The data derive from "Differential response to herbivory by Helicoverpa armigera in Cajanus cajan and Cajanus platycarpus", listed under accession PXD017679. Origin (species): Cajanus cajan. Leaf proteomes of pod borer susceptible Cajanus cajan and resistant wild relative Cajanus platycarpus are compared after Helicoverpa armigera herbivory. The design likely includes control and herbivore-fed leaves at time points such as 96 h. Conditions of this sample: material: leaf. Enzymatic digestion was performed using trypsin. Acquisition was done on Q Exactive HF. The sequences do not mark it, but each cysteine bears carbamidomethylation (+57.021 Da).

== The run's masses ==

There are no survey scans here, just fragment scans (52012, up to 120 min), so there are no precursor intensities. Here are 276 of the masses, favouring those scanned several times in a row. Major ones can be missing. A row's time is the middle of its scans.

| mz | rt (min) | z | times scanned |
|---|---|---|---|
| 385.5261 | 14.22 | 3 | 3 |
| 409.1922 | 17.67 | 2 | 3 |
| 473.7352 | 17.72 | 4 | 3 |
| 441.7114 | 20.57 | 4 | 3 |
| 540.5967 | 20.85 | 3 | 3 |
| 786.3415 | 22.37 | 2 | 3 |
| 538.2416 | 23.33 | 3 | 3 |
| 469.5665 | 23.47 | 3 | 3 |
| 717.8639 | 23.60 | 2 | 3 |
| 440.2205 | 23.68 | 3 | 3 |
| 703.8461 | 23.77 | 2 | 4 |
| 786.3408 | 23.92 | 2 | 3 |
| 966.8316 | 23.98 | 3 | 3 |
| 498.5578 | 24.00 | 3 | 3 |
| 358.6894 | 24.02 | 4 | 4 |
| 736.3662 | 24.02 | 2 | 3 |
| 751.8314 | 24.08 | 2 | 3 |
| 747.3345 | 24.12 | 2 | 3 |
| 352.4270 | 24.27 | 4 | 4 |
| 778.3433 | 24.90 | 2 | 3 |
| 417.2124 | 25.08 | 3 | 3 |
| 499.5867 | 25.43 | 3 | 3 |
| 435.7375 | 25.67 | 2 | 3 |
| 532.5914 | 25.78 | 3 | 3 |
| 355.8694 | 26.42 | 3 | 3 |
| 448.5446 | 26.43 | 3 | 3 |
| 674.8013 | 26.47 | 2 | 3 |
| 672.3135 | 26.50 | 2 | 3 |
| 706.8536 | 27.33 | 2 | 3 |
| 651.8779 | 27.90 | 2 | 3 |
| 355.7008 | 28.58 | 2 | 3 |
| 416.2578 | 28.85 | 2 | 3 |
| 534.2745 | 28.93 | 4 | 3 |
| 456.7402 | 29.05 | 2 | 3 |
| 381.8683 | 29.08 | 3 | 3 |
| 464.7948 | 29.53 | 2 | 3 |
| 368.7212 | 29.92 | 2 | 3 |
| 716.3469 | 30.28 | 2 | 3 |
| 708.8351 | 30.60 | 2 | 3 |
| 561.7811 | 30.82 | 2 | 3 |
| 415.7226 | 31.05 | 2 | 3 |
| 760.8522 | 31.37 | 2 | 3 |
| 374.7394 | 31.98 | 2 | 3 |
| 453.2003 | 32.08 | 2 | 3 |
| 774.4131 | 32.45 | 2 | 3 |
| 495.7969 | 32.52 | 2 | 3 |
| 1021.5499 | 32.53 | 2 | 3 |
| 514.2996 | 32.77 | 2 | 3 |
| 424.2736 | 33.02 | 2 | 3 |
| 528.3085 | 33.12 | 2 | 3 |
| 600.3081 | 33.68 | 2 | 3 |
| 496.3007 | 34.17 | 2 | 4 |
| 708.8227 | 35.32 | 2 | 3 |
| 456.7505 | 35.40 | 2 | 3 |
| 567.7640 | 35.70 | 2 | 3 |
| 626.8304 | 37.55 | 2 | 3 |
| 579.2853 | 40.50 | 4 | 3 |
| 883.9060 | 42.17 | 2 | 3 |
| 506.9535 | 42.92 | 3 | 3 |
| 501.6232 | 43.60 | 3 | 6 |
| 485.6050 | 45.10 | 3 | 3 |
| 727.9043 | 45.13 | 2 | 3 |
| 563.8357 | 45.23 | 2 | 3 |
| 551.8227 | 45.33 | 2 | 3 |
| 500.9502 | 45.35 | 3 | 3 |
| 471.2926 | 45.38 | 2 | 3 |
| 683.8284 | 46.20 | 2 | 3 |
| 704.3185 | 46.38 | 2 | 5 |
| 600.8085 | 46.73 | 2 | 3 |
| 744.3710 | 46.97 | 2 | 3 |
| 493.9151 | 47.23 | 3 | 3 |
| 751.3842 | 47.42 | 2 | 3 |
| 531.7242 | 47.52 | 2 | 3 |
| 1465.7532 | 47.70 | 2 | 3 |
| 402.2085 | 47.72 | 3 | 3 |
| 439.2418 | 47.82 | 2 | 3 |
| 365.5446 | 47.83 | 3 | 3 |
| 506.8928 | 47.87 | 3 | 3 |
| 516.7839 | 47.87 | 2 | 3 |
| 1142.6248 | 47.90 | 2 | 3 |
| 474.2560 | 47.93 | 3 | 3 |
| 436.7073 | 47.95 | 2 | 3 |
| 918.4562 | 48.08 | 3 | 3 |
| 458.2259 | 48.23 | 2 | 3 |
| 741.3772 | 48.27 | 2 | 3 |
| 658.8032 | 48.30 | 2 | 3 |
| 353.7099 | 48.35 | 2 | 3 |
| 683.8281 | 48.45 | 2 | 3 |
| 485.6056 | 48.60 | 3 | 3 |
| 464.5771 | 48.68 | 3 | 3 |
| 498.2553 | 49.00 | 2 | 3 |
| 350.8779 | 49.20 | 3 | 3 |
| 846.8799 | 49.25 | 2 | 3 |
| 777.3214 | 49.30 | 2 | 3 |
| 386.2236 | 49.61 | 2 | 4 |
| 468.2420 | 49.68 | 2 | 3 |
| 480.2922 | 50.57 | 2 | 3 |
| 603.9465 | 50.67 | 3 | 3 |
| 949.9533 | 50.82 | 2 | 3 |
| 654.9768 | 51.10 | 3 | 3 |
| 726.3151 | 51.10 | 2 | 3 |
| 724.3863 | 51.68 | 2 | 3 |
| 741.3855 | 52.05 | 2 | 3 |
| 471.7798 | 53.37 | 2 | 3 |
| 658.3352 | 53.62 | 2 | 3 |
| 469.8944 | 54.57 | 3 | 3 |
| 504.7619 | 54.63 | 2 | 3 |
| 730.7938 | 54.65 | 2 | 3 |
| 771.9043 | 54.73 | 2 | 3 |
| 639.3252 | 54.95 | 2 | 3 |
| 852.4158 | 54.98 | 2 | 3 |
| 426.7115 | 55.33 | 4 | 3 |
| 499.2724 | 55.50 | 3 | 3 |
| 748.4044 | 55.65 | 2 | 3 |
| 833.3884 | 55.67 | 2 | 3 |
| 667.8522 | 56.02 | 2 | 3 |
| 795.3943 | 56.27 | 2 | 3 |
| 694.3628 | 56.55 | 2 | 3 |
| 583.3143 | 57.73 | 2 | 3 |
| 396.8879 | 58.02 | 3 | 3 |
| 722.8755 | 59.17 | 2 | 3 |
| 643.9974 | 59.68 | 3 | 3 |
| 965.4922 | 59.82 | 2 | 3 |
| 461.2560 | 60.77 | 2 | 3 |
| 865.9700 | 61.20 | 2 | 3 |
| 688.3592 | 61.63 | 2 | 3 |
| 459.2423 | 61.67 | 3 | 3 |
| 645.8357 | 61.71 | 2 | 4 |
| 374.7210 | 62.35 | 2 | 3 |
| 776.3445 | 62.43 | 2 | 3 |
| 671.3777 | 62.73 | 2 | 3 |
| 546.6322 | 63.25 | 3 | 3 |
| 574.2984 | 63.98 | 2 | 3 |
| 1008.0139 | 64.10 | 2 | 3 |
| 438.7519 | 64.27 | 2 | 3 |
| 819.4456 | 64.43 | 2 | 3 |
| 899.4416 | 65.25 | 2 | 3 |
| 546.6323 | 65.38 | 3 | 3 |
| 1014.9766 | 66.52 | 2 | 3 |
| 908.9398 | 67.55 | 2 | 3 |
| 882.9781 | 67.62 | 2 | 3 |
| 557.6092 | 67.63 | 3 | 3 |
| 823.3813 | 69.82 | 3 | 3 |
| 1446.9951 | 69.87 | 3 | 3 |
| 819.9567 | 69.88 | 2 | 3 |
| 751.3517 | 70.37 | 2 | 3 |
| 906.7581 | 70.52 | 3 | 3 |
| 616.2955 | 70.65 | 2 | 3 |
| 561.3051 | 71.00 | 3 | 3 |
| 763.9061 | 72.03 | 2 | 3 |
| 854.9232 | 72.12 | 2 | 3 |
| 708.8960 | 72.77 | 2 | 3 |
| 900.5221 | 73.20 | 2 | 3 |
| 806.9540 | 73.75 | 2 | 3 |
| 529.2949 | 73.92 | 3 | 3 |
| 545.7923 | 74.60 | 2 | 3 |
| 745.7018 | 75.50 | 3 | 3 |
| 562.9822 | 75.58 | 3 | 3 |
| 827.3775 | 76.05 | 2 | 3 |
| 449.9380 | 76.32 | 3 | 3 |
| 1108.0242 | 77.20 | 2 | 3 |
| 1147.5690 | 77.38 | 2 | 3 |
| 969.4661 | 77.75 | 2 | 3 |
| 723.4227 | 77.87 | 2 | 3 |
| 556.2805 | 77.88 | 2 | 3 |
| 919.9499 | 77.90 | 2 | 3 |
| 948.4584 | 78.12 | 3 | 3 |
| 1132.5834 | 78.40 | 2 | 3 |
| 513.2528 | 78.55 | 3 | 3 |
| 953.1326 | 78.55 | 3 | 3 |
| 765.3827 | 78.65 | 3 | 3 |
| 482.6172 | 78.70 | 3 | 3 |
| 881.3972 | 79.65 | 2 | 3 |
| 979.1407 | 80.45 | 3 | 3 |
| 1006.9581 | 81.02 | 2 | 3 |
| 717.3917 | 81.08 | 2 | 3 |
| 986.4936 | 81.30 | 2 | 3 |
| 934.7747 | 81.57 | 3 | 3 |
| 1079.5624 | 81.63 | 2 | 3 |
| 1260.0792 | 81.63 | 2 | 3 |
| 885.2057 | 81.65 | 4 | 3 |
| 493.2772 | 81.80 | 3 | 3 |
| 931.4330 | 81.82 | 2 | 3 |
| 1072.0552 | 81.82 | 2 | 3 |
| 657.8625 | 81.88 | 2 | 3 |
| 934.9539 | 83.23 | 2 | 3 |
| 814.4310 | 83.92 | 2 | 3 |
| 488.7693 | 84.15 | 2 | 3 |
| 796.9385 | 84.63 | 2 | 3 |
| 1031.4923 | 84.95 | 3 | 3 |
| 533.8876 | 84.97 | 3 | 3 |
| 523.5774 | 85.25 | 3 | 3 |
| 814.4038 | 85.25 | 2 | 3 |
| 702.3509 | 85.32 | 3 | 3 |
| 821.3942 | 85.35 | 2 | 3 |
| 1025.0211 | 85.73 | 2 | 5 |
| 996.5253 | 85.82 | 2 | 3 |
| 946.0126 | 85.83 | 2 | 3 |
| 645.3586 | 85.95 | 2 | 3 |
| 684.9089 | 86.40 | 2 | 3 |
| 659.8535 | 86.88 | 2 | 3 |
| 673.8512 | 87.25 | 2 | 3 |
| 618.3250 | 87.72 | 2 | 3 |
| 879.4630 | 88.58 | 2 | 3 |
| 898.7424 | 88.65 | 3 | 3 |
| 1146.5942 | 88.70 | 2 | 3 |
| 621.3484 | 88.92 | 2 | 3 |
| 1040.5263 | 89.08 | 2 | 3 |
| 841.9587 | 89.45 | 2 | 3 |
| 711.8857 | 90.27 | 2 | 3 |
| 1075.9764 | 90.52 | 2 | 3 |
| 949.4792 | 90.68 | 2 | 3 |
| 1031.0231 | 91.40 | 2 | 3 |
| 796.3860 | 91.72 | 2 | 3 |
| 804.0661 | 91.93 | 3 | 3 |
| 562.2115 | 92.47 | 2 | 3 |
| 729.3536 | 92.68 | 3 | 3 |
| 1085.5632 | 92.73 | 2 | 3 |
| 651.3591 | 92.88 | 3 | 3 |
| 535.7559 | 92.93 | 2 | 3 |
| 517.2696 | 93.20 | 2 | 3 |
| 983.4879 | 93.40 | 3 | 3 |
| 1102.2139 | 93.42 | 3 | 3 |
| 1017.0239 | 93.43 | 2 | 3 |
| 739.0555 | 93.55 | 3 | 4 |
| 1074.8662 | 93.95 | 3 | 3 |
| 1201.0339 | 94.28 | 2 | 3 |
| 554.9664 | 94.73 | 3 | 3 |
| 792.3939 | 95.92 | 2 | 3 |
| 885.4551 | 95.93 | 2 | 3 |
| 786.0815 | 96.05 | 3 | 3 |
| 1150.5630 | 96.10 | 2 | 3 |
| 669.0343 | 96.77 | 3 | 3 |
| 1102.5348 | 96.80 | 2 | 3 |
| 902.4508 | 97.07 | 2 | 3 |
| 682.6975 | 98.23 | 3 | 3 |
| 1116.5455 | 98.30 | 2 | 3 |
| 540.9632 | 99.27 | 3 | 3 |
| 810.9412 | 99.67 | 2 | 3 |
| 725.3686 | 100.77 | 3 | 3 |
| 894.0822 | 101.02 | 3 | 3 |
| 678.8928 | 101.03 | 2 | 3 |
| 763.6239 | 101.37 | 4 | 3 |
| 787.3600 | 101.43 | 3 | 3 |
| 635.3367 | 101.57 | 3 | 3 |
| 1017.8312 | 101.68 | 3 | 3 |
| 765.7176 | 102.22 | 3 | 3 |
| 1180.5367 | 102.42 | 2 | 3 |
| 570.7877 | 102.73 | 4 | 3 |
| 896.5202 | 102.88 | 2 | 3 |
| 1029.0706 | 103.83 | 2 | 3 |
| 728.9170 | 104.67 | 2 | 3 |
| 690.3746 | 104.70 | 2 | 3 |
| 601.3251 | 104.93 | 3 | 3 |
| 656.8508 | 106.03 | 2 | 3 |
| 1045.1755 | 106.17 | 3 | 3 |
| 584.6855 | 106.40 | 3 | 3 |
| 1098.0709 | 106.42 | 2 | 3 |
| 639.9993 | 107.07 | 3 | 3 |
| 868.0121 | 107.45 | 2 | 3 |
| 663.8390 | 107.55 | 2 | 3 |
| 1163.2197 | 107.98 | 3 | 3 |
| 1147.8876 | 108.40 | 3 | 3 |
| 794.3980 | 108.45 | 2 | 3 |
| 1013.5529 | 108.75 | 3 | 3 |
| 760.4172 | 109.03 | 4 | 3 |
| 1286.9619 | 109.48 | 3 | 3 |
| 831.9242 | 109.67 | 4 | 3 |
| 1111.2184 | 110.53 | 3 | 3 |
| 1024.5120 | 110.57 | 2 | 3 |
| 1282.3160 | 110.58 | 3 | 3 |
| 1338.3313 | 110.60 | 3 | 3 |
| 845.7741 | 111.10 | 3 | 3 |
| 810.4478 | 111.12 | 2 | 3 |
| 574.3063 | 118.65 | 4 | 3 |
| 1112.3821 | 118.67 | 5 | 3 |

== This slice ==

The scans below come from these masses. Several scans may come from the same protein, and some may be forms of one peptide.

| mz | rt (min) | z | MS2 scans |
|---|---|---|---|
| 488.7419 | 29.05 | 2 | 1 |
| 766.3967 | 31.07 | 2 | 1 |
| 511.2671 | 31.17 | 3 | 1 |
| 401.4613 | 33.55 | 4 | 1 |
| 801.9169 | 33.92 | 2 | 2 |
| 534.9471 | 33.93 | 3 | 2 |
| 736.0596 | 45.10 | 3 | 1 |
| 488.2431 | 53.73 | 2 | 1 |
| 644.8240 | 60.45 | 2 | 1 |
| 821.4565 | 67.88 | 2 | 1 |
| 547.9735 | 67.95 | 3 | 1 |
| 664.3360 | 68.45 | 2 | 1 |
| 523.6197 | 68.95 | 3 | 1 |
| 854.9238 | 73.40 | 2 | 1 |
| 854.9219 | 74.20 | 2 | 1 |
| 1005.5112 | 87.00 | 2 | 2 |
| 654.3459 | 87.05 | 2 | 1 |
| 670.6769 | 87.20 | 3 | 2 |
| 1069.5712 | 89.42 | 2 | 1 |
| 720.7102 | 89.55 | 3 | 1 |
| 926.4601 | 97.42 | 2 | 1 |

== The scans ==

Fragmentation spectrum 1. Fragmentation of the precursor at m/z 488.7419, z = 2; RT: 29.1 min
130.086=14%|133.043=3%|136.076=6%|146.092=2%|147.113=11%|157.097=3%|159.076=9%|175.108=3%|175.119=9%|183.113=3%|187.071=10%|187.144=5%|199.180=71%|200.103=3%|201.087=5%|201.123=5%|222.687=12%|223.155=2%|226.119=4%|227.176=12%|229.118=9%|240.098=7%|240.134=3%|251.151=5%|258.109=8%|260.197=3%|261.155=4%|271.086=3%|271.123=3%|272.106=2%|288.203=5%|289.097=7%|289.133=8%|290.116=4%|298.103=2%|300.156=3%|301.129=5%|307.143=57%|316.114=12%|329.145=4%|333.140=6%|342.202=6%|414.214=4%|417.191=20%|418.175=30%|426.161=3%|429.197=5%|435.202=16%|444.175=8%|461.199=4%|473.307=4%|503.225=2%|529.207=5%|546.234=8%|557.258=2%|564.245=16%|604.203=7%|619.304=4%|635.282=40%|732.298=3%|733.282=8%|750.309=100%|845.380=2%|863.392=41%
Proposed sequence: ILDAEQCK
Match confidence: almost certain
Explained peaks:
750.31 y6
199.18 a2
307.14 y2
863.39 y7
635.28 y5
418.18 y3-NH3
417.19 y3-H2O
435.20 y3
564.25 y4
130.09 y1-NH3
227.18 b2
316.11 int(DAE)
147.11 y1
187.07 int(DA)
229.12 int(LD)
159.08 int(DA-CO)
546.23 y4-H2O
733.28 y6-NH3
444.18 int(DAEQ)
289.13 y2-H2O
258.11 int(EQ)
240.10 int(EQ-H2O)
289.10 int(QC)
342.20 b3
201.09 int(AE)
201.12 int(LD-CO)
429.20 int(LDAE)
290.12 y2-NH3
329.15 int(AEQ)
732.30 y6-H2O
133.04 imm C(cam)
300.16 int(LDA)
845.38 y7-H2O
298.10 int(DAE-H2O)

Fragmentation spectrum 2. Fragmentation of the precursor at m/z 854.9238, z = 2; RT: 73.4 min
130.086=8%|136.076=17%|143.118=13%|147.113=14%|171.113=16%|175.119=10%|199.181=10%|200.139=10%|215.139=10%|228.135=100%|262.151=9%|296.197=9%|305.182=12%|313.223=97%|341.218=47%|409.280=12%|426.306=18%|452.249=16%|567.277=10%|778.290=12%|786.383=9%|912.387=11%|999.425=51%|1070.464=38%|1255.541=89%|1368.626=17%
Proposed sequence: LGGLLGQASSEEDFTGK
Match confidence: almost certain
Explained peaks:
228.14 b3
313.22 a4
1255.54 y12
999.43 y9
341.22 b4
1070.46 y10
1368.63 y13
171.11 b2
452.25 y4
147.11 y1
143.12 a2
305.18 y3
912.39 y8
567.28 y5
200.14 a3
130.09 y1-NH3

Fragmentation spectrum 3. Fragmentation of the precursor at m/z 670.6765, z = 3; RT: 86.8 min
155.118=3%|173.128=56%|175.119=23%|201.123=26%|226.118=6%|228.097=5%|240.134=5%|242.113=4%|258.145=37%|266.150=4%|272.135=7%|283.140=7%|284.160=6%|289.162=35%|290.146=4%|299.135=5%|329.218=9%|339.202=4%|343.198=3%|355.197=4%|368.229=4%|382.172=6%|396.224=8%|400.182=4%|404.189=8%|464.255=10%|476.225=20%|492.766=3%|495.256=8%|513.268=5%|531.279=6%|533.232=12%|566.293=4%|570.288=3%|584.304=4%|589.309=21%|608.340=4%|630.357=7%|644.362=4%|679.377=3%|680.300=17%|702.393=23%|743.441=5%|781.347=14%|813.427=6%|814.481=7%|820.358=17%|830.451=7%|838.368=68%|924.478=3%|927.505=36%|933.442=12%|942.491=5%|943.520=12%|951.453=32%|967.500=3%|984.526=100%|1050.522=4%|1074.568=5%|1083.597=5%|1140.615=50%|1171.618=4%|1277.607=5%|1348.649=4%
Proposed sequence: LSTASAIASGTVLGTFEDNR
Match confidence: almost certain
Explained peaks:
838.37 y7
173.13 a2
289.16 y2
951.45 y8
201.12 b2
175.12 y1
820.36 y7-H2O
680.30 y5
781.35 y6
533.23 y4
933.44 y8-H2O
404.19 y3
272.14 y2-NH3
531.28 b6
382.17 y6-H2O^2
284.16 b3-H2O
513.27 b6-H2O
942.49 b11-H2O
1277.61 y12-H2O
1050.52 y9
644.36 b7
355.20 b4-H2O
1348.65 y13-H2O
570.29 y17^3
343.20 int(ASAI)
Looks chimeric with: SIGVGPQLIWDR, charge 2, m/z 670.87; its peaks: b3 258.15, y2 290.15, y3 476.23, y4 589.31, y5 702.39, y6 830.45, y7 927.51, y8 984.53, y9 1083.60, y10 1140.62

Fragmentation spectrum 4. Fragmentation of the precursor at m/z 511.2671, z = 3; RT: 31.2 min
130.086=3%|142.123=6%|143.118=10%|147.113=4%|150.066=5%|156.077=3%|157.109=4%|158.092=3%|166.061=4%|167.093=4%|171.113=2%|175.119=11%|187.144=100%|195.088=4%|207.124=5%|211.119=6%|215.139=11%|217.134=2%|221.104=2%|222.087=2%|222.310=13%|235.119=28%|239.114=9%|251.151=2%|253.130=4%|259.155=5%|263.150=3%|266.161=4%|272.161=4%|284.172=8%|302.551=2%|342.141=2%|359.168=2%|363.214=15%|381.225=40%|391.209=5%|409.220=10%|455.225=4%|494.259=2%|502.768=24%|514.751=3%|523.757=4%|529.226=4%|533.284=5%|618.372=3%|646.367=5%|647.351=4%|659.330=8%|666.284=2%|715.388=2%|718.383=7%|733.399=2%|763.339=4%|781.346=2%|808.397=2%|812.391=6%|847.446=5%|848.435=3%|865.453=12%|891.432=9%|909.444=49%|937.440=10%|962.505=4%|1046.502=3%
Proposed sequence: TLGLTHPSNTEPHK
Match confidence: almost certain
Explained peaks:
187.14 a2
909.44 y8
381.23 y3
235.12 int(HP)
363.21 y3-H2O
215.14 b2
143.12 int(LG-CO)
409.22 int(GLTH)
891.43 y8-H2O
239.11 int(TH)
659.33 y12^2
284.17 y2
211.12 int(TH-CO)
812.39 y7
207.12 int(HP-CO)
529.23 int(PSNTE)
266.16 y2-H2O
147.11 y1
523.76 y9^2
455.23 y8^2
272.16 b3
514.75 y9-H2O^2
130.09 y1-NH3
1046.50 y9
171.11 int(LG)
221.10 int(TH-H2O)

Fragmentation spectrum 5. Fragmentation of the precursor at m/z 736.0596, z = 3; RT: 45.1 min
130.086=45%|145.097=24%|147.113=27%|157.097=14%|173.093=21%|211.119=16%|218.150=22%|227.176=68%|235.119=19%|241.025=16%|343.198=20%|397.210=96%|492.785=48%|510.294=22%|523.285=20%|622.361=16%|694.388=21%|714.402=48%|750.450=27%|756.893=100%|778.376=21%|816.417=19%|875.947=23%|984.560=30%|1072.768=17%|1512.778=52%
Proposed sequence: ATLGLTHPSNTEPHKVSFAAK
Match confidence: almost certain
Explained peaks:
756.89 y14^2
1512.78 y14
492.79 y9^2
130.09 y1-NH3
984.56 y9
750.45 y7
147.11 y1
145.10 y3^2
875.95 y16^2
218.15 y2
694.39 b7
173.09 b2
523.29 y5
343.20 b4
235.12 int(HP)
816.42 y15-H2O^2
622.36 y6

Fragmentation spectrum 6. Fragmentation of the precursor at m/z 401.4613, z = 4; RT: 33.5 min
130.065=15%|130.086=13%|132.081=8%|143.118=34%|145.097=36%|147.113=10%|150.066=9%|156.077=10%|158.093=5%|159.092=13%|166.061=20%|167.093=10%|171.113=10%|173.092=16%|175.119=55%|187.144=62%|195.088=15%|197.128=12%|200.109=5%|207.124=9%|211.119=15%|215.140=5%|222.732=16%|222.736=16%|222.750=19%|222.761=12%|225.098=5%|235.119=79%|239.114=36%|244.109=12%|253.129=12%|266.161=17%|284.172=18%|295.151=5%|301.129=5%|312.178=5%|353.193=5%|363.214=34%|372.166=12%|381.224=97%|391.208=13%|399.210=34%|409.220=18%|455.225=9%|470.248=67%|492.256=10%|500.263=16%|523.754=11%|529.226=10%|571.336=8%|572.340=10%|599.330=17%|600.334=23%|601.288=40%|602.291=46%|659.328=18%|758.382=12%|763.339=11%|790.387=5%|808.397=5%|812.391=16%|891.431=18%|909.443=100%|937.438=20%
Compared with scan 4, this peptide measures about 71.04 Da heavier. Shared peaks include scan 4's y1, y2, y3, y7, y8, y8^2, y9^2 and y12^2.
Proposed sequence: ATLGLTHPSNTEPHK
Match confidence: almost certain
Explained peaks:
909.44 y8
381.22 y3
145.10 a2
363.21 y3-H2O
284.17 y2
891.43 y8-H2O
409.22 int(GLTH)
659.33 y12^2
266.16 y2-H2O
173.09 b2
812.39 y7
130.09 y1-NH3
523.75 y9^2
529.23 int(PSNTE)
492.26 y4-H2O
147.11 y1
455.23 y8^2
Looks chimeric with: KAGWGVMASHR, charge 3, m/z 400.54; its peaks: y1 175.12, y2 312.18, y3 399.21, y4 470.25, b5 500.26, b6 599.33, y5 601.29

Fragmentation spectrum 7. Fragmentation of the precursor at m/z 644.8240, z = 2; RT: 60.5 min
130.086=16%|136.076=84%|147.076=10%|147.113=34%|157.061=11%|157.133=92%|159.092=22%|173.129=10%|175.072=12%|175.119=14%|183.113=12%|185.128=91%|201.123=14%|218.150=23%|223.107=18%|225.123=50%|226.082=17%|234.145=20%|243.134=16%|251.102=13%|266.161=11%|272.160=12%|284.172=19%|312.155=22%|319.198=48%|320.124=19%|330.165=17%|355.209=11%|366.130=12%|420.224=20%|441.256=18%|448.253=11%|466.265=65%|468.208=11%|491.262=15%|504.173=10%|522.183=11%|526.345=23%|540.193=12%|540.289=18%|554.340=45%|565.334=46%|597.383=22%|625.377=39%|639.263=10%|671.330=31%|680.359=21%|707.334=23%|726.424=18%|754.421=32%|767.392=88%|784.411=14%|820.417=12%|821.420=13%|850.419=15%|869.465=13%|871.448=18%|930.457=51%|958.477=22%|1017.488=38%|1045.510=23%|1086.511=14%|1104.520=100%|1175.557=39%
Proposed sequence: IASSYSDVFTAK
Match confidence: almost certain
Explained peaks:
1104.52 y10
157.13 a2
185.13 b2
767.39 y7
136.08 imm Y
466.27 y4
930.46 y8
319.20 y3
565.33 y5
1175.56 y11
1017.49 y9
147.11 y1
218.15 y2
680.36 y6
223.11 int(SY-CO)
130.09 y1-NH3
1086.51 y10-H2O
201.12 y2-NH3
251.10 int(SY)
366.13 int(YSD)
175.07 int(SS)
272.16 b3
157.06 int(SS-H2O)
448.25 y4-H2O
147.08 int(SS-CO)
Looks chimeric with: RVGAGLAENQNLSEAWSK, charge 3, m/z 644.00; its peaks: y2 234.15, y3 420.22, b5 441.26, y4 491.26, b6 554.34, b7 625.38, y6 707.33, b8 754.42, y7 820.42

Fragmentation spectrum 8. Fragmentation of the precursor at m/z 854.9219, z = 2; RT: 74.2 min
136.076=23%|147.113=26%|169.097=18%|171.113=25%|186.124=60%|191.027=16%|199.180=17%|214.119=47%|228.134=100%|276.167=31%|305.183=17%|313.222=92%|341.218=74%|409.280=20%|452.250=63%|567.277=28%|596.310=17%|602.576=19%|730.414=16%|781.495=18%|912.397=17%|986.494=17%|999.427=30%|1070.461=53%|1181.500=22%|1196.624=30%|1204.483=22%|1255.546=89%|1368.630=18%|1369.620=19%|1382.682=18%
The same precursor as scan 2. Shared peaks include that scan's y3, y4, y5, y8, y9, y10, y12 and y13.
Proposed sequence: LGGLLGQASSEEDFTGK
Match confidence: almost certain
Explained peaks:
228.13 b3
313.22 a4
1255.55 y12
341.22 b4
452.25 y4
186.12 y2-H2O
1070.46 y10
999.43 y9
567.28 y5
147.11 y1
171.11 b2
1181.50 y11-NH3
1368.63 y13
305.18 y3
912.40 y8

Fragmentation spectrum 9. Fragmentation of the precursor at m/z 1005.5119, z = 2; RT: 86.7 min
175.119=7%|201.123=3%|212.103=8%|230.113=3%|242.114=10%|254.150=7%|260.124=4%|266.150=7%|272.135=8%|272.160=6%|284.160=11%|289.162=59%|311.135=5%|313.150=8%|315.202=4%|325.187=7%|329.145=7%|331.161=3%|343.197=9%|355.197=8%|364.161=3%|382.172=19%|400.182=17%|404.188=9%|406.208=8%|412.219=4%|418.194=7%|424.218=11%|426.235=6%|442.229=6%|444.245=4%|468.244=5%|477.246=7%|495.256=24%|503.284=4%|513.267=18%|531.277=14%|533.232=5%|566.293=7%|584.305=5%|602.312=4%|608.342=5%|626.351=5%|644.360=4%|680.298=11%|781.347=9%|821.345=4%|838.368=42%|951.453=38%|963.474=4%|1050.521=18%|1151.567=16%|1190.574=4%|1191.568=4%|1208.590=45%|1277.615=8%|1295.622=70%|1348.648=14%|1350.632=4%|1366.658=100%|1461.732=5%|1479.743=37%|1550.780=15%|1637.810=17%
The same neutral mass as scan 3, at another charge and at about the same time. Recurring here: that scan's y2, y3, y4, y5, y6, y7, y8 and y9.
Proposed sequence: LSTASAIASGTVLGTFEDNR
Match confidence: almost certain
Explained peaks:
1366.66 y13
1295.62 y12
289.16 y2
1208.59 y11
838.37 y7
951.45 y8
1479.74 y14
513.27 b6-H2O
1050.52 y9
1637.81 y16
1151.57 y10
1550.78 y15
1348.65 y13-H2O
531.28 b6
284.16 b3-H2O
680.30 y5
242.11 int(STA-H2O)
343.20 int(ASAI)
781.35 y6
404.19 y3
355.20 b4-H2O
212.10 int(ASA-H2O)
1277.62 y12-H2O
272.14 y2-NH3
175.12 y1
254.15 int(SAI-H2O)
442.23 b5-H2O
272.16 int(SAI)
533.23 y4
626.35 b7-H2O
1461.73 y14-H2O
1191.57 y11-NH3
260.12 int(STA)
503.28 a6
821.35 y7-NH3
644.36 b7
1190.57 y11-H2O
201.12 b2
331.16 int(TASA)
230.11 int(ASA)

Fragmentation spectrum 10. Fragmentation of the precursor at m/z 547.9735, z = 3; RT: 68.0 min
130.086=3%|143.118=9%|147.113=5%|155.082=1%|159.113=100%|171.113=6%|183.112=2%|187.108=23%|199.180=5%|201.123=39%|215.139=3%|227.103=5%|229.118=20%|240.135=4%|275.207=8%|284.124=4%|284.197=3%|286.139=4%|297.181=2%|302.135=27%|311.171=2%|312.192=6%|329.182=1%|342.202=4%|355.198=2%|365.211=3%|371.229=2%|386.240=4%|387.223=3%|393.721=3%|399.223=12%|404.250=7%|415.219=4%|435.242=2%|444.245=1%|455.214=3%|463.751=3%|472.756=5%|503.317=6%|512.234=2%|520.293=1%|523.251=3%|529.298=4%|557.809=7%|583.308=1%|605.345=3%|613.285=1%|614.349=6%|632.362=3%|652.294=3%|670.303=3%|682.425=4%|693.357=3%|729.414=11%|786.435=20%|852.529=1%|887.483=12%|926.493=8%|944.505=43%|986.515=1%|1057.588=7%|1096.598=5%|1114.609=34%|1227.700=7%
Proposed sequence: SVDIIGLGTGPEVEKK
Match confidence: almost certain
Explained peaks:
159.11 a2
944.51 y9
201.12 int(DI-CO)
1114.61 y11
302.14 b3
187.11 b2
786.44 y7
229.12 int(DI)
887.48 y8
399.22 int(DIIG)
729.41 y6
143.12 int(IG-CO)
275.21 y2
926.49 y9-H2O
557.81 y11^2
1227.70 y12
1057.59 y10
404.25 y3
171.11 int(IG)
614.35 y12^2
503.32 y4
1096.60 y11-H2O
472.76 y9^2
227.10 int(PE)
147.11 y1
284.12 b3-H2O
529.30 y10^2
386.24 y3-H2O
342.20 int(DII)
415.22 b4
387.22 y3-NH3
130.09 y1-NH3
463.75 y9-H2O^2
455.21 int(PEVE)
605.35 y12-H2O^2
284.20 int(IIG)
393.72 y7^2
365.21 y6^2
632.36 y5
435.24 y8-H2O^2
583.31 int(PEVEK)
520.29 y10-H2O^2
155.08 int(GP)
329.18 int(GLGT)
444.25 y8^2

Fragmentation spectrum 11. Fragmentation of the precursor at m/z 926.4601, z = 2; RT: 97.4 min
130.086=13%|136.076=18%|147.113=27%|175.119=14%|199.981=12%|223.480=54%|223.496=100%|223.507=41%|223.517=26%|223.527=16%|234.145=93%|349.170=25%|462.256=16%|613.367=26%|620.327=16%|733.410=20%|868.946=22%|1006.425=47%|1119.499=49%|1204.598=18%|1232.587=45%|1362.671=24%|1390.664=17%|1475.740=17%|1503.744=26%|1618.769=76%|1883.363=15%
Proposed sequence: N[+0.9840]GESRFENAILSALDSK
Match confidence: almost certain
Explained peaks:
234.15 y2
1618.77 b15
1119.50 b10
1006.43 b9
1232.59 b11
147.11 y1
1503.74 b14
349.17 y3
1362.67 a13
868.95 y16^2
733.41 y7
1204.60 a11
1475.74 a14
1390.66 b13
462.26 y4
620.33 y6
130.09 y1-NH3

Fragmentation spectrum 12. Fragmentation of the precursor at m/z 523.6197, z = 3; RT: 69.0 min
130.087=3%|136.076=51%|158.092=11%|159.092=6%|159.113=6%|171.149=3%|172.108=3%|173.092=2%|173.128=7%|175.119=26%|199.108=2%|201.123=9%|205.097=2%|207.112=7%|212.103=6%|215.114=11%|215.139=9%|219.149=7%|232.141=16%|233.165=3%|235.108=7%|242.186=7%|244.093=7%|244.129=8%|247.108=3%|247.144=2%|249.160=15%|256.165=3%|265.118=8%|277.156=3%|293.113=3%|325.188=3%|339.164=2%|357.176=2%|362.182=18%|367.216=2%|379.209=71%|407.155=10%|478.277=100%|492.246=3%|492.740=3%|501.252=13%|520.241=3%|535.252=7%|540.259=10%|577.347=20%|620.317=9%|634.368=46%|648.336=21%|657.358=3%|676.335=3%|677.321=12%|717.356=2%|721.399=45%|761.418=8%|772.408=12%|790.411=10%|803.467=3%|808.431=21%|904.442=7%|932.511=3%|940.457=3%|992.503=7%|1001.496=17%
Proposed sequence: LKYAGDLSSGVVFGR
Match confidence: almost certain
Explained peaks:
478.28 y4
379.21 y3
136.08 imm Y
634.37 y6
721.40 y7
175.12 y1
648.34 b6
808.43 y8
577.35 y5
362.18 y3-NH3
232.14 y2
215.11 y2-NH3
158.09 y1-NH3
407.16 int(YAGD)
201.12 int(LS)
244.13 int(SGV)
761.42 b7
235.11 int(YA)
992.50 b10
173.13 int(LS-CO)
207.11 int(YA-CO)
242.19 b2
219.15 int(VF-CO)
244.09 int(AGD)
256.17 int(GVV)
205.10 int(FG)
247.14 int(VF)
357.18 int(AGDL)

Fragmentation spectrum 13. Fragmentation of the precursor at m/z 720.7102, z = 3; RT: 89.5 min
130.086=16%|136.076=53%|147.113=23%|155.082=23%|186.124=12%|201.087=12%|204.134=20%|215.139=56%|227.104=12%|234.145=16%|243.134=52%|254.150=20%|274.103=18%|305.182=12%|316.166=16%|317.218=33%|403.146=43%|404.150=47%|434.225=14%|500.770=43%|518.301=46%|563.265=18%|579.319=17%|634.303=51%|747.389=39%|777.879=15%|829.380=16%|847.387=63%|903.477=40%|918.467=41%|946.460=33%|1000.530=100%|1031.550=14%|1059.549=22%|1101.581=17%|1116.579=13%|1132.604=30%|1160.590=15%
Proposed sequence: ELVNSPANVLTPGVLAEEASK, carrying a sodium ion in place of a proton (+21.982 Da) at an undetermined site
Match confidence: highly likely
Explained peaks:
1000.53 y10
847.39 b8
215.14 int(LT)
634.30 y6
500.77 y10^2
918.47 a9
903.48 y9
747.39 y7
946.46 b9
1132.60 a11
147.11 y1
155.08 int(PG)
1059.55 b10
254.15 int(PGV)
563.27 y5
1101.58 y11
130.09 y1-NH3
234.15 y2
829.38 b8-H2O
1160.59 b11
1031.55 a10
434.23 y4
201.09 int(AE)
305.18 y3

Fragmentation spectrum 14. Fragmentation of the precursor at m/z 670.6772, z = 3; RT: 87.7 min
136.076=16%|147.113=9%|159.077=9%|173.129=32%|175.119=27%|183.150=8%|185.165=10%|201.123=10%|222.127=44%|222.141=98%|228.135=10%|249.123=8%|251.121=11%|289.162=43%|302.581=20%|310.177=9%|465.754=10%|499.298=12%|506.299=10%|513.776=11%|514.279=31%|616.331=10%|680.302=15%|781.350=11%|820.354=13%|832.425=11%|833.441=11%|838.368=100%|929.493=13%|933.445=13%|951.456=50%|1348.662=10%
The same neutral mass as scan 9, at another charge. Shared peaks include scan 9's b2, y1, y2, y5, y6, y7 and y8.
Proposed sequence: LSTASAIASGTVLGTFEDNR
Match confidence: highly likely
Explained peaks:
838.37 y7
951.46 y8
289.16 y2
173.13 a2
175.12 y1
680.30 y5
820.35 y7-H2O
933.45 y8-H2O
781.35 y6
1348.66 y13-H2O
201.12 b2
159.08 int(AS)
249.12 int(TF)

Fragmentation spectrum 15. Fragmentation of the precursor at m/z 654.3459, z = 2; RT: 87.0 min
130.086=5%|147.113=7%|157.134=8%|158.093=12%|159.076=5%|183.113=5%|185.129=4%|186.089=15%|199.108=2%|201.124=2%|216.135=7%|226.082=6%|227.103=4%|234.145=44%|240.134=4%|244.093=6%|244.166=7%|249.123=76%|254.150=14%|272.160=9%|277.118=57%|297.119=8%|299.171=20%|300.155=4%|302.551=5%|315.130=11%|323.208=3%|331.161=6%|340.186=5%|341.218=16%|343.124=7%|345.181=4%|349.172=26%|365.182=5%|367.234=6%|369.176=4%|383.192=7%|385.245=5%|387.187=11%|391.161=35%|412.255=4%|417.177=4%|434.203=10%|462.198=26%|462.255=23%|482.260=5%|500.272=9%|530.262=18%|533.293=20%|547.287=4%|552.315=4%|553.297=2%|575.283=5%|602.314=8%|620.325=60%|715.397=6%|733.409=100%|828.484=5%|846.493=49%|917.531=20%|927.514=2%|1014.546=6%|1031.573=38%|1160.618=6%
Compared with scan 11, this peptide measures about 544.23 Da lighter. The peaks in common include that scan's y1, y2, y3, y4, y6 and y7. Moved by the same mass: that scan's b9 to 462.20 (b4 here), b10 to 575.28 (b5 here).
Proposed sequence: FENAILSALDSK
Match confidence: almost certain
Explained peaks:
733.41 y7
249.12 a2
620.33 y6
277.12 b2
846.49 y8
234.15 y2
1031.57 y10
391.16 b3
349.17 y3
462.20 b4
462.26 y4
917.53 y9
299.17 int(NAI)
533.29 y5
186.09 int(NA)
254.15 int(LSA-H2O)
158.09 int(NA-CO)
387.19 int(SALD)
315.13 int(ENA)
434.20 a4
272.16 int(LSA)
157.13 int(AI-CO)
297.12 int(ENA-H2O)
602.31 y6-H2O
147.11 y1
216.14 y2-H2O
226.08 int(EN-H2O)
244.09 int(EN)
1160.62 y11
331.16 y3-H2O
1014.55 y10-NH3
715.40 y7-H2O
575.28 b5
385.25 int(AILS)
130.09 y1-NH3
183.11 int(LS-H2O)
159.08 int(SA)
828.48 y8-H2O
185.13 int(AI)
547.29 a5
412.26 int(NAIL)
300.16 int(ALD)
201.12 int(LS)

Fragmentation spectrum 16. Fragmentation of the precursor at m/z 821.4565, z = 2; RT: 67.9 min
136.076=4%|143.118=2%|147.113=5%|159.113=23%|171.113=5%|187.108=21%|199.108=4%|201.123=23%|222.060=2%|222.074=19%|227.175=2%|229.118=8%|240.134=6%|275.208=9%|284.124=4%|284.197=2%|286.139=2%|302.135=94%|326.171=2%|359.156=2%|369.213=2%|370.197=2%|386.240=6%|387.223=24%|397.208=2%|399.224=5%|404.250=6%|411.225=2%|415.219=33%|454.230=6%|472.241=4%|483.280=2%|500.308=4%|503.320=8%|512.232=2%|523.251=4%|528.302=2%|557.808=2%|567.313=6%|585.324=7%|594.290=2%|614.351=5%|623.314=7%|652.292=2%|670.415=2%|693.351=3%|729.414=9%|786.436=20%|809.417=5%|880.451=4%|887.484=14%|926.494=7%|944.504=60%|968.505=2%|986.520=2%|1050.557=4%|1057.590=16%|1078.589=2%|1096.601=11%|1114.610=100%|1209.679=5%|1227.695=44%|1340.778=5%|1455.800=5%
The same neutral mass as scan 10, in a different charge state and at about the same time. Recurring here: that scan's y7, y8, y9, y10, y11, y11^2, y12 and y12^2.
Proposed sequence: SVDIIGLGTGPEVEKK
Match confidence: almost certain
Explained peaks:
1114.61 y11
302.14 b3
944.50 y9
1227.70 y12
415.22 b4
387.22 y3-NH3
159.11 a2
201.12 int(DI-CO)
187.11 b2
786.44 y7
1057.59 y10
887.48 y8
1096.60 y11-H2O
729.41 y6
275.21 y2
503.32 y4
229.12 int(DI)
585.32 b6
926.49 y9-H2O
404.25 y3
386.24 y3-H2O
567.31 b6-H2O
171.11 int(IG)
1455.80 y14
399.22 int(DIIG)
1340.78 y13
147.11 y1
614.35 y12^2
1209.68 y12-H2O
284.12 b3-H2O
500.31 a5
557.81 y11^2
284.20 int(IIG)
528.30 b5
143.12 int(IG-CO)
326.17 int(PEV)
397.21 b4-H2O
227.18 int(II)

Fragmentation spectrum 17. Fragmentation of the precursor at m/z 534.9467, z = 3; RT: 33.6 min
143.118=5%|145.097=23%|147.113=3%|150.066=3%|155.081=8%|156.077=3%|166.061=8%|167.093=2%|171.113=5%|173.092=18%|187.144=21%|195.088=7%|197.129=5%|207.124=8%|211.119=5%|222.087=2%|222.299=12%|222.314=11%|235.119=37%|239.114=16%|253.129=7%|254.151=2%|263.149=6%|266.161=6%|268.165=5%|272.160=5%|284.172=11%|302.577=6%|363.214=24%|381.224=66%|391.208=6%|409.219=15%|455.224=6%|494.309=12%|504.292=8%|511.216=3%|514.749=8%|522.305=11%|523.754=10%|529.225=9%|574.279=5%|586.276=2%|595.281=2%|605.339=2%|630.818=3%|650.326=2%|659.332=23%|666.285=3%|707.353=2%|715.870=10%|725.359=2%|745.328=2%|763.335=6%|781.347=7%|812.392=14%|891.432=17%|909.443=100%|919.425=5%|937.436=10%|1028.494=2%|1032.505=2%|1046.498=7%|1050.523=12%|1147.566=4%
Same neutral mass as scan 6, at another charge and at about the same time. Shared peaks include that scan's y1, y2, y3, y7, y8, y8^2, y9^2 and y12^2.
Proposed sequence: ATLGLTHPSNTEPHK
Match confidence: almost certain
Explained peaks:
909.44 y8
381.22 y3
235.12 int(HP)
363.21 y3-H2O
659.33 y12^2
145.10 a2
173.09 b2
891.43 y8-H2O
239.11 int(TH)
409.22 int(GLTH)
812.39 y7
284.17 y2
523.75 y9^2
715.87 y13^2
529.23 int(PSNTE)
155.08 b2-H2O
514.75 y9-H2O^2
207.12 int(HP-CO)
1046.50 y9
266.16 y2-H2O
455.22 y8^2
268.17 b3-H2O
211.12 int(TH-CO)
171.11 int(LG)
143.12 int(LG-CO)
574.28 y10^2
272.16 int(TLG)
147.11 y1
630.82 y11^2
650.33 y12-H2O^2
707.35 y6-H2O
1028.49 y9-H2O
254.15 int(TLG-H2O)
725.36 y6

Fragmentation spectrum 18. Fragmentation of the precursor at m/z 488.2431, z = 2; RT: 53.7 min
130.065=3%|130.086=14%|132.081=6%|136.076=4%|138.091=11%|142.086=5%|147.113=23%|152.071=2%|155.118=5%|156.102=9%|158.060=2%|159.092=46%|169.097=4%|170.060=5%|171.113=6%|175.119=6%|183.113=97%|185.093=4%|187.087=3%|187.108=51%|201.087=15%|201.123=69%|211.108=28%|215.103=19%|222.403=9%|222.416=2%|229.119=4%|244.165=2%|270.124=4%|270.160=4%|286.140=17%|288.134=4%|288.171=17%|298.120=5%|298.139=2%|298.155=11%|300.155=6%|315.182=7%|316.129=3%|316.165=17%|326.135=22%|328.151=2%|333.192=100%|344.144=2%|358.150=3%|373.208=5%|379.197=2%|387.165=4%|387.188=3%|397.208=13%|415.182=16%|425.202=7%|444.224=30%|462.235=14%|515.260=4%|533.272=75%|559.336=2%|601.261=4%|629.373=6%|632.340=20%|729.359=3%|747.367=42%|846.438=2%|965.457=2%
Proposed sequence: EVDVAEWK
Match confidence: almost certain
Explained peaks:
333.19 y2
533.27 y4
201.12 a2
187.11 int(VD-CO)
159.09 imm W
747.37 y6
444.22 y3-H2O
211.11 b2-H2O
147.11 y1
326.14 b3-H2O
632.34 y5
215.10 int(VD)
316.17 y2-NH3
286.14 int(DVA)
415.18 int(DVAE)
201.09 int(AE)
130.09 y1-NH3
462.24 y3
425.20 b4-H2O
315.18 y2-H2O
300.16 int(VAE)
171.11 int(VA)
298.12 int(EW-H2O)
288.13 int(EW-CO)
229.12 b2
515.26 y4-H2O
387.17 int(AEW)
316.13 int(EW)
729.36 y6-H2O
846.44 y7
344.14 b3

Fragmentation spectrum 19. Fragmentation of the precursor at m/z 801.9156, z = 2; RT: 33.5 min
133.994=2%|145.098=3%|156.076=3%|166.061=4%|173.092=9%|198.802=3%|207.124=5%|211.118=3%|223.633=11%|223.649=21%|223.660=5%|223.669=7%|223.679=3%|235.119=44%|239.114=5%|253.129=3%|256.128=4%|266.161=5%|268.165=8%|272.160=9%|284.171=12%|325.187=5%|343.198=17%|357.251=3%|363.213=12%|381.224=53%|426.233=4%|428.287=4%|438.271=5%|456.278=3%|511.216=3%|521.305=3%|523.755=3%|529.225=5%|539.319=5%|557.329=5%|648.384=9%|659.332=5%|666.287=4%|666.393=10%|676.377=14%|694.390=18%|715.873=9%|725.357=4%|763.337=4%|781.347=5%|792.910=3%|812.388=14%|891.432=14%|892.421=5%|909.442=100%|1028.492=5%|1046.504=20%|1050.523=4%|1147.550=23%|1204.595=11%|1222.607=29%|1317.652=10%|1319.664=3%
Same neutral mass as scan 6, in a different charge state and at about the same time. Recurring here: that scan's b2, y2, y3, y7, y8, y9^2 and y12^2.
Proposed sequence: ATLGLTHPSNTEPHK
Match confidence: almost certain
Explained peaks:
909.44 y8
381.22 y3
235.12 int(HP)
1222.61 b12
1147.55 y10
1046.50 y9
694.39 b7
343.20 b4
891.43 y8-H2O
676.38 b7-H2O
812.39 y7
284.17 y2
363.21 y3-H2O
1204.60 b12-H2O
666.39 a7
1317.65 y12
272.16 int(TLG)
715.87 y13^2
173.09 b2
268.17 b3-H2O
659.33 y12^2
239.11 int(TH)
539.32 b6-H2O
266.16 y2-H2O
438.27 b5-H2O
1028.49 y9-H2O
207.12 int(HP-CO)
557.33 b6
325.19 b4-H2O
892.42 y8-NH3
529.23 int(PSNTE)
725.36 y6
428.29 a5
792.91 parent-H2O^2
1319.66 b13
523.76 y9^2
211.12 int(TH-CO)
456.28 b5
145.10 a2

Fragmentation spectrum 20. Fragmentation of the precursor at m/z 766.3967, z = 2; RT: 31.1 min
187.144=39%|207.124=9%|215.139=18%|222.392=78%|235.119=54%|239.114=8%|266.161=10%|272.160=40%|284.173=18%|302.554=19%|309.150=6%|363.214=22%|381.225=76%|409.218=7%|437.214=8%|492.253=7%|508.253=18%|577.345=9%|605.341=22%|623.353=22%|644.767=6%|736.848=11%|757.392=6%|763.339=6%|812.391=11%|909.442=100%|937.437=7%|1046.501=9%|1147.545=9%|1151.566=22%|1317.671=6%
The same neutral mass as scan 4, at another charge and at about the same time. The peaks in common include that scan's b2, b3, y2, y3, y7, y8 and y9.
Proposed sequence: TLGLTHPSNTEPHK
Match confidence: almost certain
Explained peaks:
909.44 y8
381.23 y3
235.12 int(HP)
272.16 b3
187.14 a2
363.21 y3-H2O
1151.57 b11
605.34 b6-H2O
623.35 b6
284.17 y2
215.14 b2
812.39 y7
266.16 y2-H2O
1147.55 y10
207.12 int(HP-CO)
1046.50 y9
239.11 int(TH)
409.22 int(GLTH)
492.25 y4-H2O
757.39 parent-H2O^2

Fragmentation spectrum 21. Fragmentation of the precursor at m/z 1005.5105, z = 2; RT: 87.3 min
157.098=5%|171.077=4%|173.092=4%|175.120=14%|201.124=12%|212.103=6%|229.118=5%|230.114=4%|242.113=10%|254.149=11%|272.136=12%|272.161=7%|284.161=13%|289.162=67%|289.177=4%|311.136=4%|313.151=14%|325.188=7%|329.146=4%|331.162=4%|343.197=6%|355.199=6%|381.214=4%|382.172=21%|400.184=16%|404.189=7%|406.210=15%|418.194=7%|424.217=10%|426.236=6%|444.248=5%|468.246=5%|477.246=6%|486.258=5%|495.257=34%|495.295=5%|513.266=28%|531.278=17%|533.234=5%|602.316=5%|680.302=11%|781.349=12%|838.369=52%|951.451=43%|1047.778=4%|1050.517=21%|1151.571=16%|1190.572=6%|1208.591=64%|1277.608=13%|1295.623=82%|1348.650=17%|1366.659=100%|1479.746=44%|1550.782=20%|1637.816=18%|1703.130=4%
Same neutral mass as scan 3, in a different charge state. Shared peaks include scan 3's y2, y3, y4, y5, y6, y7, y8 and y9.
Proposed sequence: LSTASAIASGTVLGTFEDNR
Match confidence: almost certain
Explained peaks:
1366.66 y13
1295.62 y12
289.16 y2
1208.59 y11
838.37 y7
1479.75 y14
951.45 y8
513.27 b6-H2O
1050.52 y9
1550.78 y15
1637.82 y16
1348.65 y13-H2O
531.28 b6
1151.57 y10
175.12 y1
284.16 b3-H2O
1277.61 y12-H2O
272.14 y2-NH3
781.35 y6
201.12 b2
680.30 y5
254.15 int(SAI-H2O)
404.19 y3
272.16 int(SAI)
343.20 int(ASAI)
1190.57 y11-H2O
212.10 int(ASA-H2O)
355.20 b4-H2O
533.23 y4
173.09 int(TA)
230.11 int(ASA)
331.16 int(TASA)

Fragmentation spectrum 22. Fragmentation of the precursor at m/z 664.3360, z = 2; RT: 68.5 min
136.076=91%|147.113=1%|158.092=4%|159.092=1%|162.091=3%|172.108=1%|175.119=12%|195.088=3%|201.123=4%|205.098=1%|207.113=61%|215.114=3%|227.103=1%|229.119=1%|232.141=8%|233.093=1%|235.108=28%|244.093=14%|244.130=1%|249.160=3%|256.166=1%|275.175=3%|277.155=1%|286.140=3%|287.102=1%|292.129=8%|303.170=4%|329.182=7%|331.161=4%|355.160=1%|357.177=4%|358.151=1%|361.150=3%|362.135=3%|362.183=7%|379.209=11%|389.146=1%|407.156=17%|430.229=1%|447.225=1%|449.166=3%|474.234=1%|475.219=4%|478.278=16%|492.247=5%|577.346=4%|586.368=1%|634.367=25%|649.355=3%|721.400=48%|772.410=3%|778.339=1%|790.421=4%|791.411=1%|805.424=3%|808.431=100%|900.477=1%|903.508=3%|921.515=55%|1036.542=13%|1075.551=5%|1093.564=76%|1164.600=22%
Relative to scan 12, the neutral mass is about 241.18 Da lighter. Shared peaks include scan 12's y1, y2, y3, y4, y5, y6, y7 and y8. Moved by the same mass: that scan's b6 to 407.16 (b4 here).
Proposed sequence: YAGDLSSGVVFGR
Match confidence: almost certain
Explained peaks:
808.43 y8
136.08 imm Y
1093.56 y11
207.11 a2
921.52 y9
721.40 y7
235.11 b2
634.37 y6
1164.60 y12
407.16 b4
478.28 y4
244.09 int(AGD)
1036.54 y10
175.12 y1
379.21 y3
232.14 y2
292.13 b3
362.18 y3-NH3
1075.55 y11-H2O
790.42 y8-H2O
577.35 y5
357.18 int(AGDL)
158.09 y1-NH3
201.12 int(LS)
331.16 int(SSGV)
286.14 int(GDL)
215.11 y2-NH3
903.51 y9-H2O
389.15 b4-H2O
205.10 int(FG)
229.12 int(DL)
256.17 int(GVV)
244.13 int(SGV)
791.41 y8-NH3

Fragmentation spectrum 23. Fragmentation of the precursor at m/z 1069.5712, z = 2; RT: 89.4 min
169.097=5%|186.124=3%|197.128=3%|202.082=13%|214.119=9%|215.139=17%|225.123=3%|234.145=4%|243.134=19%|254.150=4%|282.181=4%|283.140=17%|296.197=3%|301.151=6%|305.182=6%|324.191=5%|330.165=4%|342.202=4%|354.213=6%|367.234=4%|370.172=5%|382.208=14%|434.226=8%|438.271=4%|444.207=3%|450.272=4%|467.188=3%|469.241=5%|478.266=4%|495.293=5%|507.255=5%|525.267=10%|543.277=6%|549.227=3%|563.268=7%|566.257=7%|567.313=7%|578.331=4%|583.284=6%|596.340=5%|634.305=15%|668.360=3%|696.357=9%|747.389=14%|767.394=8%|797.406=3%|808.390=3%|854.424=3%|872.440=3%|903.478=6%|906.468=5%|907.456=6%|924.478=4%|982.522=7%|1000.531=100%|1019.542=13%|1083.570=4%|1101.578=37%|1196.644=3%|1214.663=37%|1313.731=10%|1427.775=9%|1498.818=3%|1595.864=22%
Against scan 13, this peptide measures about 21.98 Da lighter. Shared peaks include scan 13's y3, y4, y5, y6, y7, y9, y10 and y11. Moved by the same mass: that scan's b9 to 924.48.
Proposed sequence: ELVNSPANVLTPGVLAEEASK
Match confidence: almost certain
Explained peaks:
1000.53 y10
1101.58 y11
1214.66 y12
1595.86 y16
243.13 b2
283.14 int(PAN)
215.14 a2
634.31 y6
747.39 y7
382.21 int(PANV)
202.08 int(NS)
525.27 b5-H2O
1313.73 y13
1427.78 y14
214.12 int(VN)
434.23 y4
567.31 int(PGVLAE)
563.27 y5
982.52 y10-H2O
305.18 y3
543.28 b5
903.48 y9
907.46 b9-NH3
301.15 int(VNS)
596.34 int(PANVLT)
370.17 int(NSPA)
324.19 b3-H2O
169.10 int(PA)
495.29 int(PANVL)
906.47 b9-H2O
254.15 int(PGV)
234.15 y2
342.20 b3
924.48 b9
367.23 int(PGVL)
1083.57 y11-H2O
438.27 int(PGVLA)
1196.64 y12-H2O
808.39 b8-NH3
1498.82 y15
225.12 b2-H2O
186.12 int(VN-CO)

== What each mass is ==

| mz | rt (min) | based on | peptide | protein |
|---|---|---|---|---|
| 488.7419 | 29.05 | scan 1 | ILDAEQCK | Leucine aminopeptidase 1 (A0A151RXM3) |
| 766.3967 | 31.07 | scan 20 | TLGLTHPSNTEPHK | Leucine aminopeptidase 1 (A0A151RXM3) |
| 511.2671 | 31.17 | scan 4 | TLGLTHPSNTEPHK | Leucine aminopeptidase 1 (A0A151RXM3) |
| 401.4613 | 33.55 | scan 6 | ATLGLTHPSNTEPHK | Leucine aminopeptidase 1 (A0A151RXM3) |
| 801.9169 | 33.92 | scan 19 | ATLGLTHPSNTEPHK | Leucine aminopeptidase 1 (A0A151RXM3) |
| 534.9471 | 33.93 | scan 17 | ATLGLTHPSNTEPHK | Leucine aminopeptidase 1 (A0A151RXM3) |
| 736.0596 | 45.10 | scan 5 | ATLGLTHPSNTEPHKVSFAAK | Leucine aminopeptidase 1 (A0A151RXM3) |
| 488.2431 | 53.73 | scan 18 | EVDVAEWK | Leucine aminopeptidase 1 (A0A151RXM3) |
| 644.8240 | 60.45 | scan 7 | IASSYSDVFTAK | Leucine aminopeptidase 1 (A0A151RXM3) |
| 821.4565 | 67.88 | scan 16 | SVDIIGLGTGPEVEKK | Leucine aminopeptidase 1 (A0A151RXM3) |
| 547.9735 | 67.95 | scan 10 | SVDIIGLGTGPEVEKK | Leucine aminopeptidase 1 (A0A151RXM3) |
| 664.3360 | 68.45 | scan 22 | YAGDLSSGVVFGR | Leucine aminopeptidase 1 (A0A151RXM3) |
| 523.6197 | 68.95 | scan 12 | LKYAGDLSSGVVFGR | Leucine aminopeptidase 1 (A0A151RXM3) |
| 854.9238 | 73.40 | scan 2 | LGGLLGQASSEEDFTGK | Leucine aminopeptidase 1 (A0A151RXM3) |
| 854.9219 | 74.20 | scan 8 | LGGLLGQASSEEDFTGK | Leucine aminopeptidase 1 (A0A151RXM3) |
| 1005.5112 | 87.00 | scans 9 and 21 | LSTASAIASGTVLGTFEDNR | Leucine aminopeptidase 1 (A0A151RXM3) |
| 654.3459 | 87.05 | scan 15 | FENAILSALDSK | Leucine aminopeptidase 1 (A0A151RXM3) |
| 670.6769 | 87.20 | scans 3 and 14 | LSTASAIASGTVLGTFEDNR | Leucine aminopeptidase 1 (A0A151RXM3) |
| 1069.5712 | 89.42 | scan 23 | ELVNSPANVLTPGVLAEEASK | Leucine aminopeptidase 1 (A0A151RXM3) |
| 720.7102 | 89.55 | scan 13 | ELVNSPANVLTPGVLAEEASK plus a sodium ion in place of a proton (+21.982 Da), site not determined | Leucine aminopeptidase 1 (A0A151RXM3) |
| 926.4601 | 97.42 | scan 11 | N[+0.9840]GESRFENAILSALDSK | Leucine aminopeptidase 1 (A0A151RXM3) |

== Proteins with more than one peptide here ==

- Scans 1, 2, 3, 4, 5, 6, 7, 8, 9, 10, 11, 12, 13, 14, 15, 16, 17, 18, 19, 20, 21, 22 and 23: 14 peptides of Leucine aminopeptidase 1 (KK1_031097, A0A151RXM3). These scans cover residues 57-85, 101-134, 202-221 and 233-304 of its 576 residues.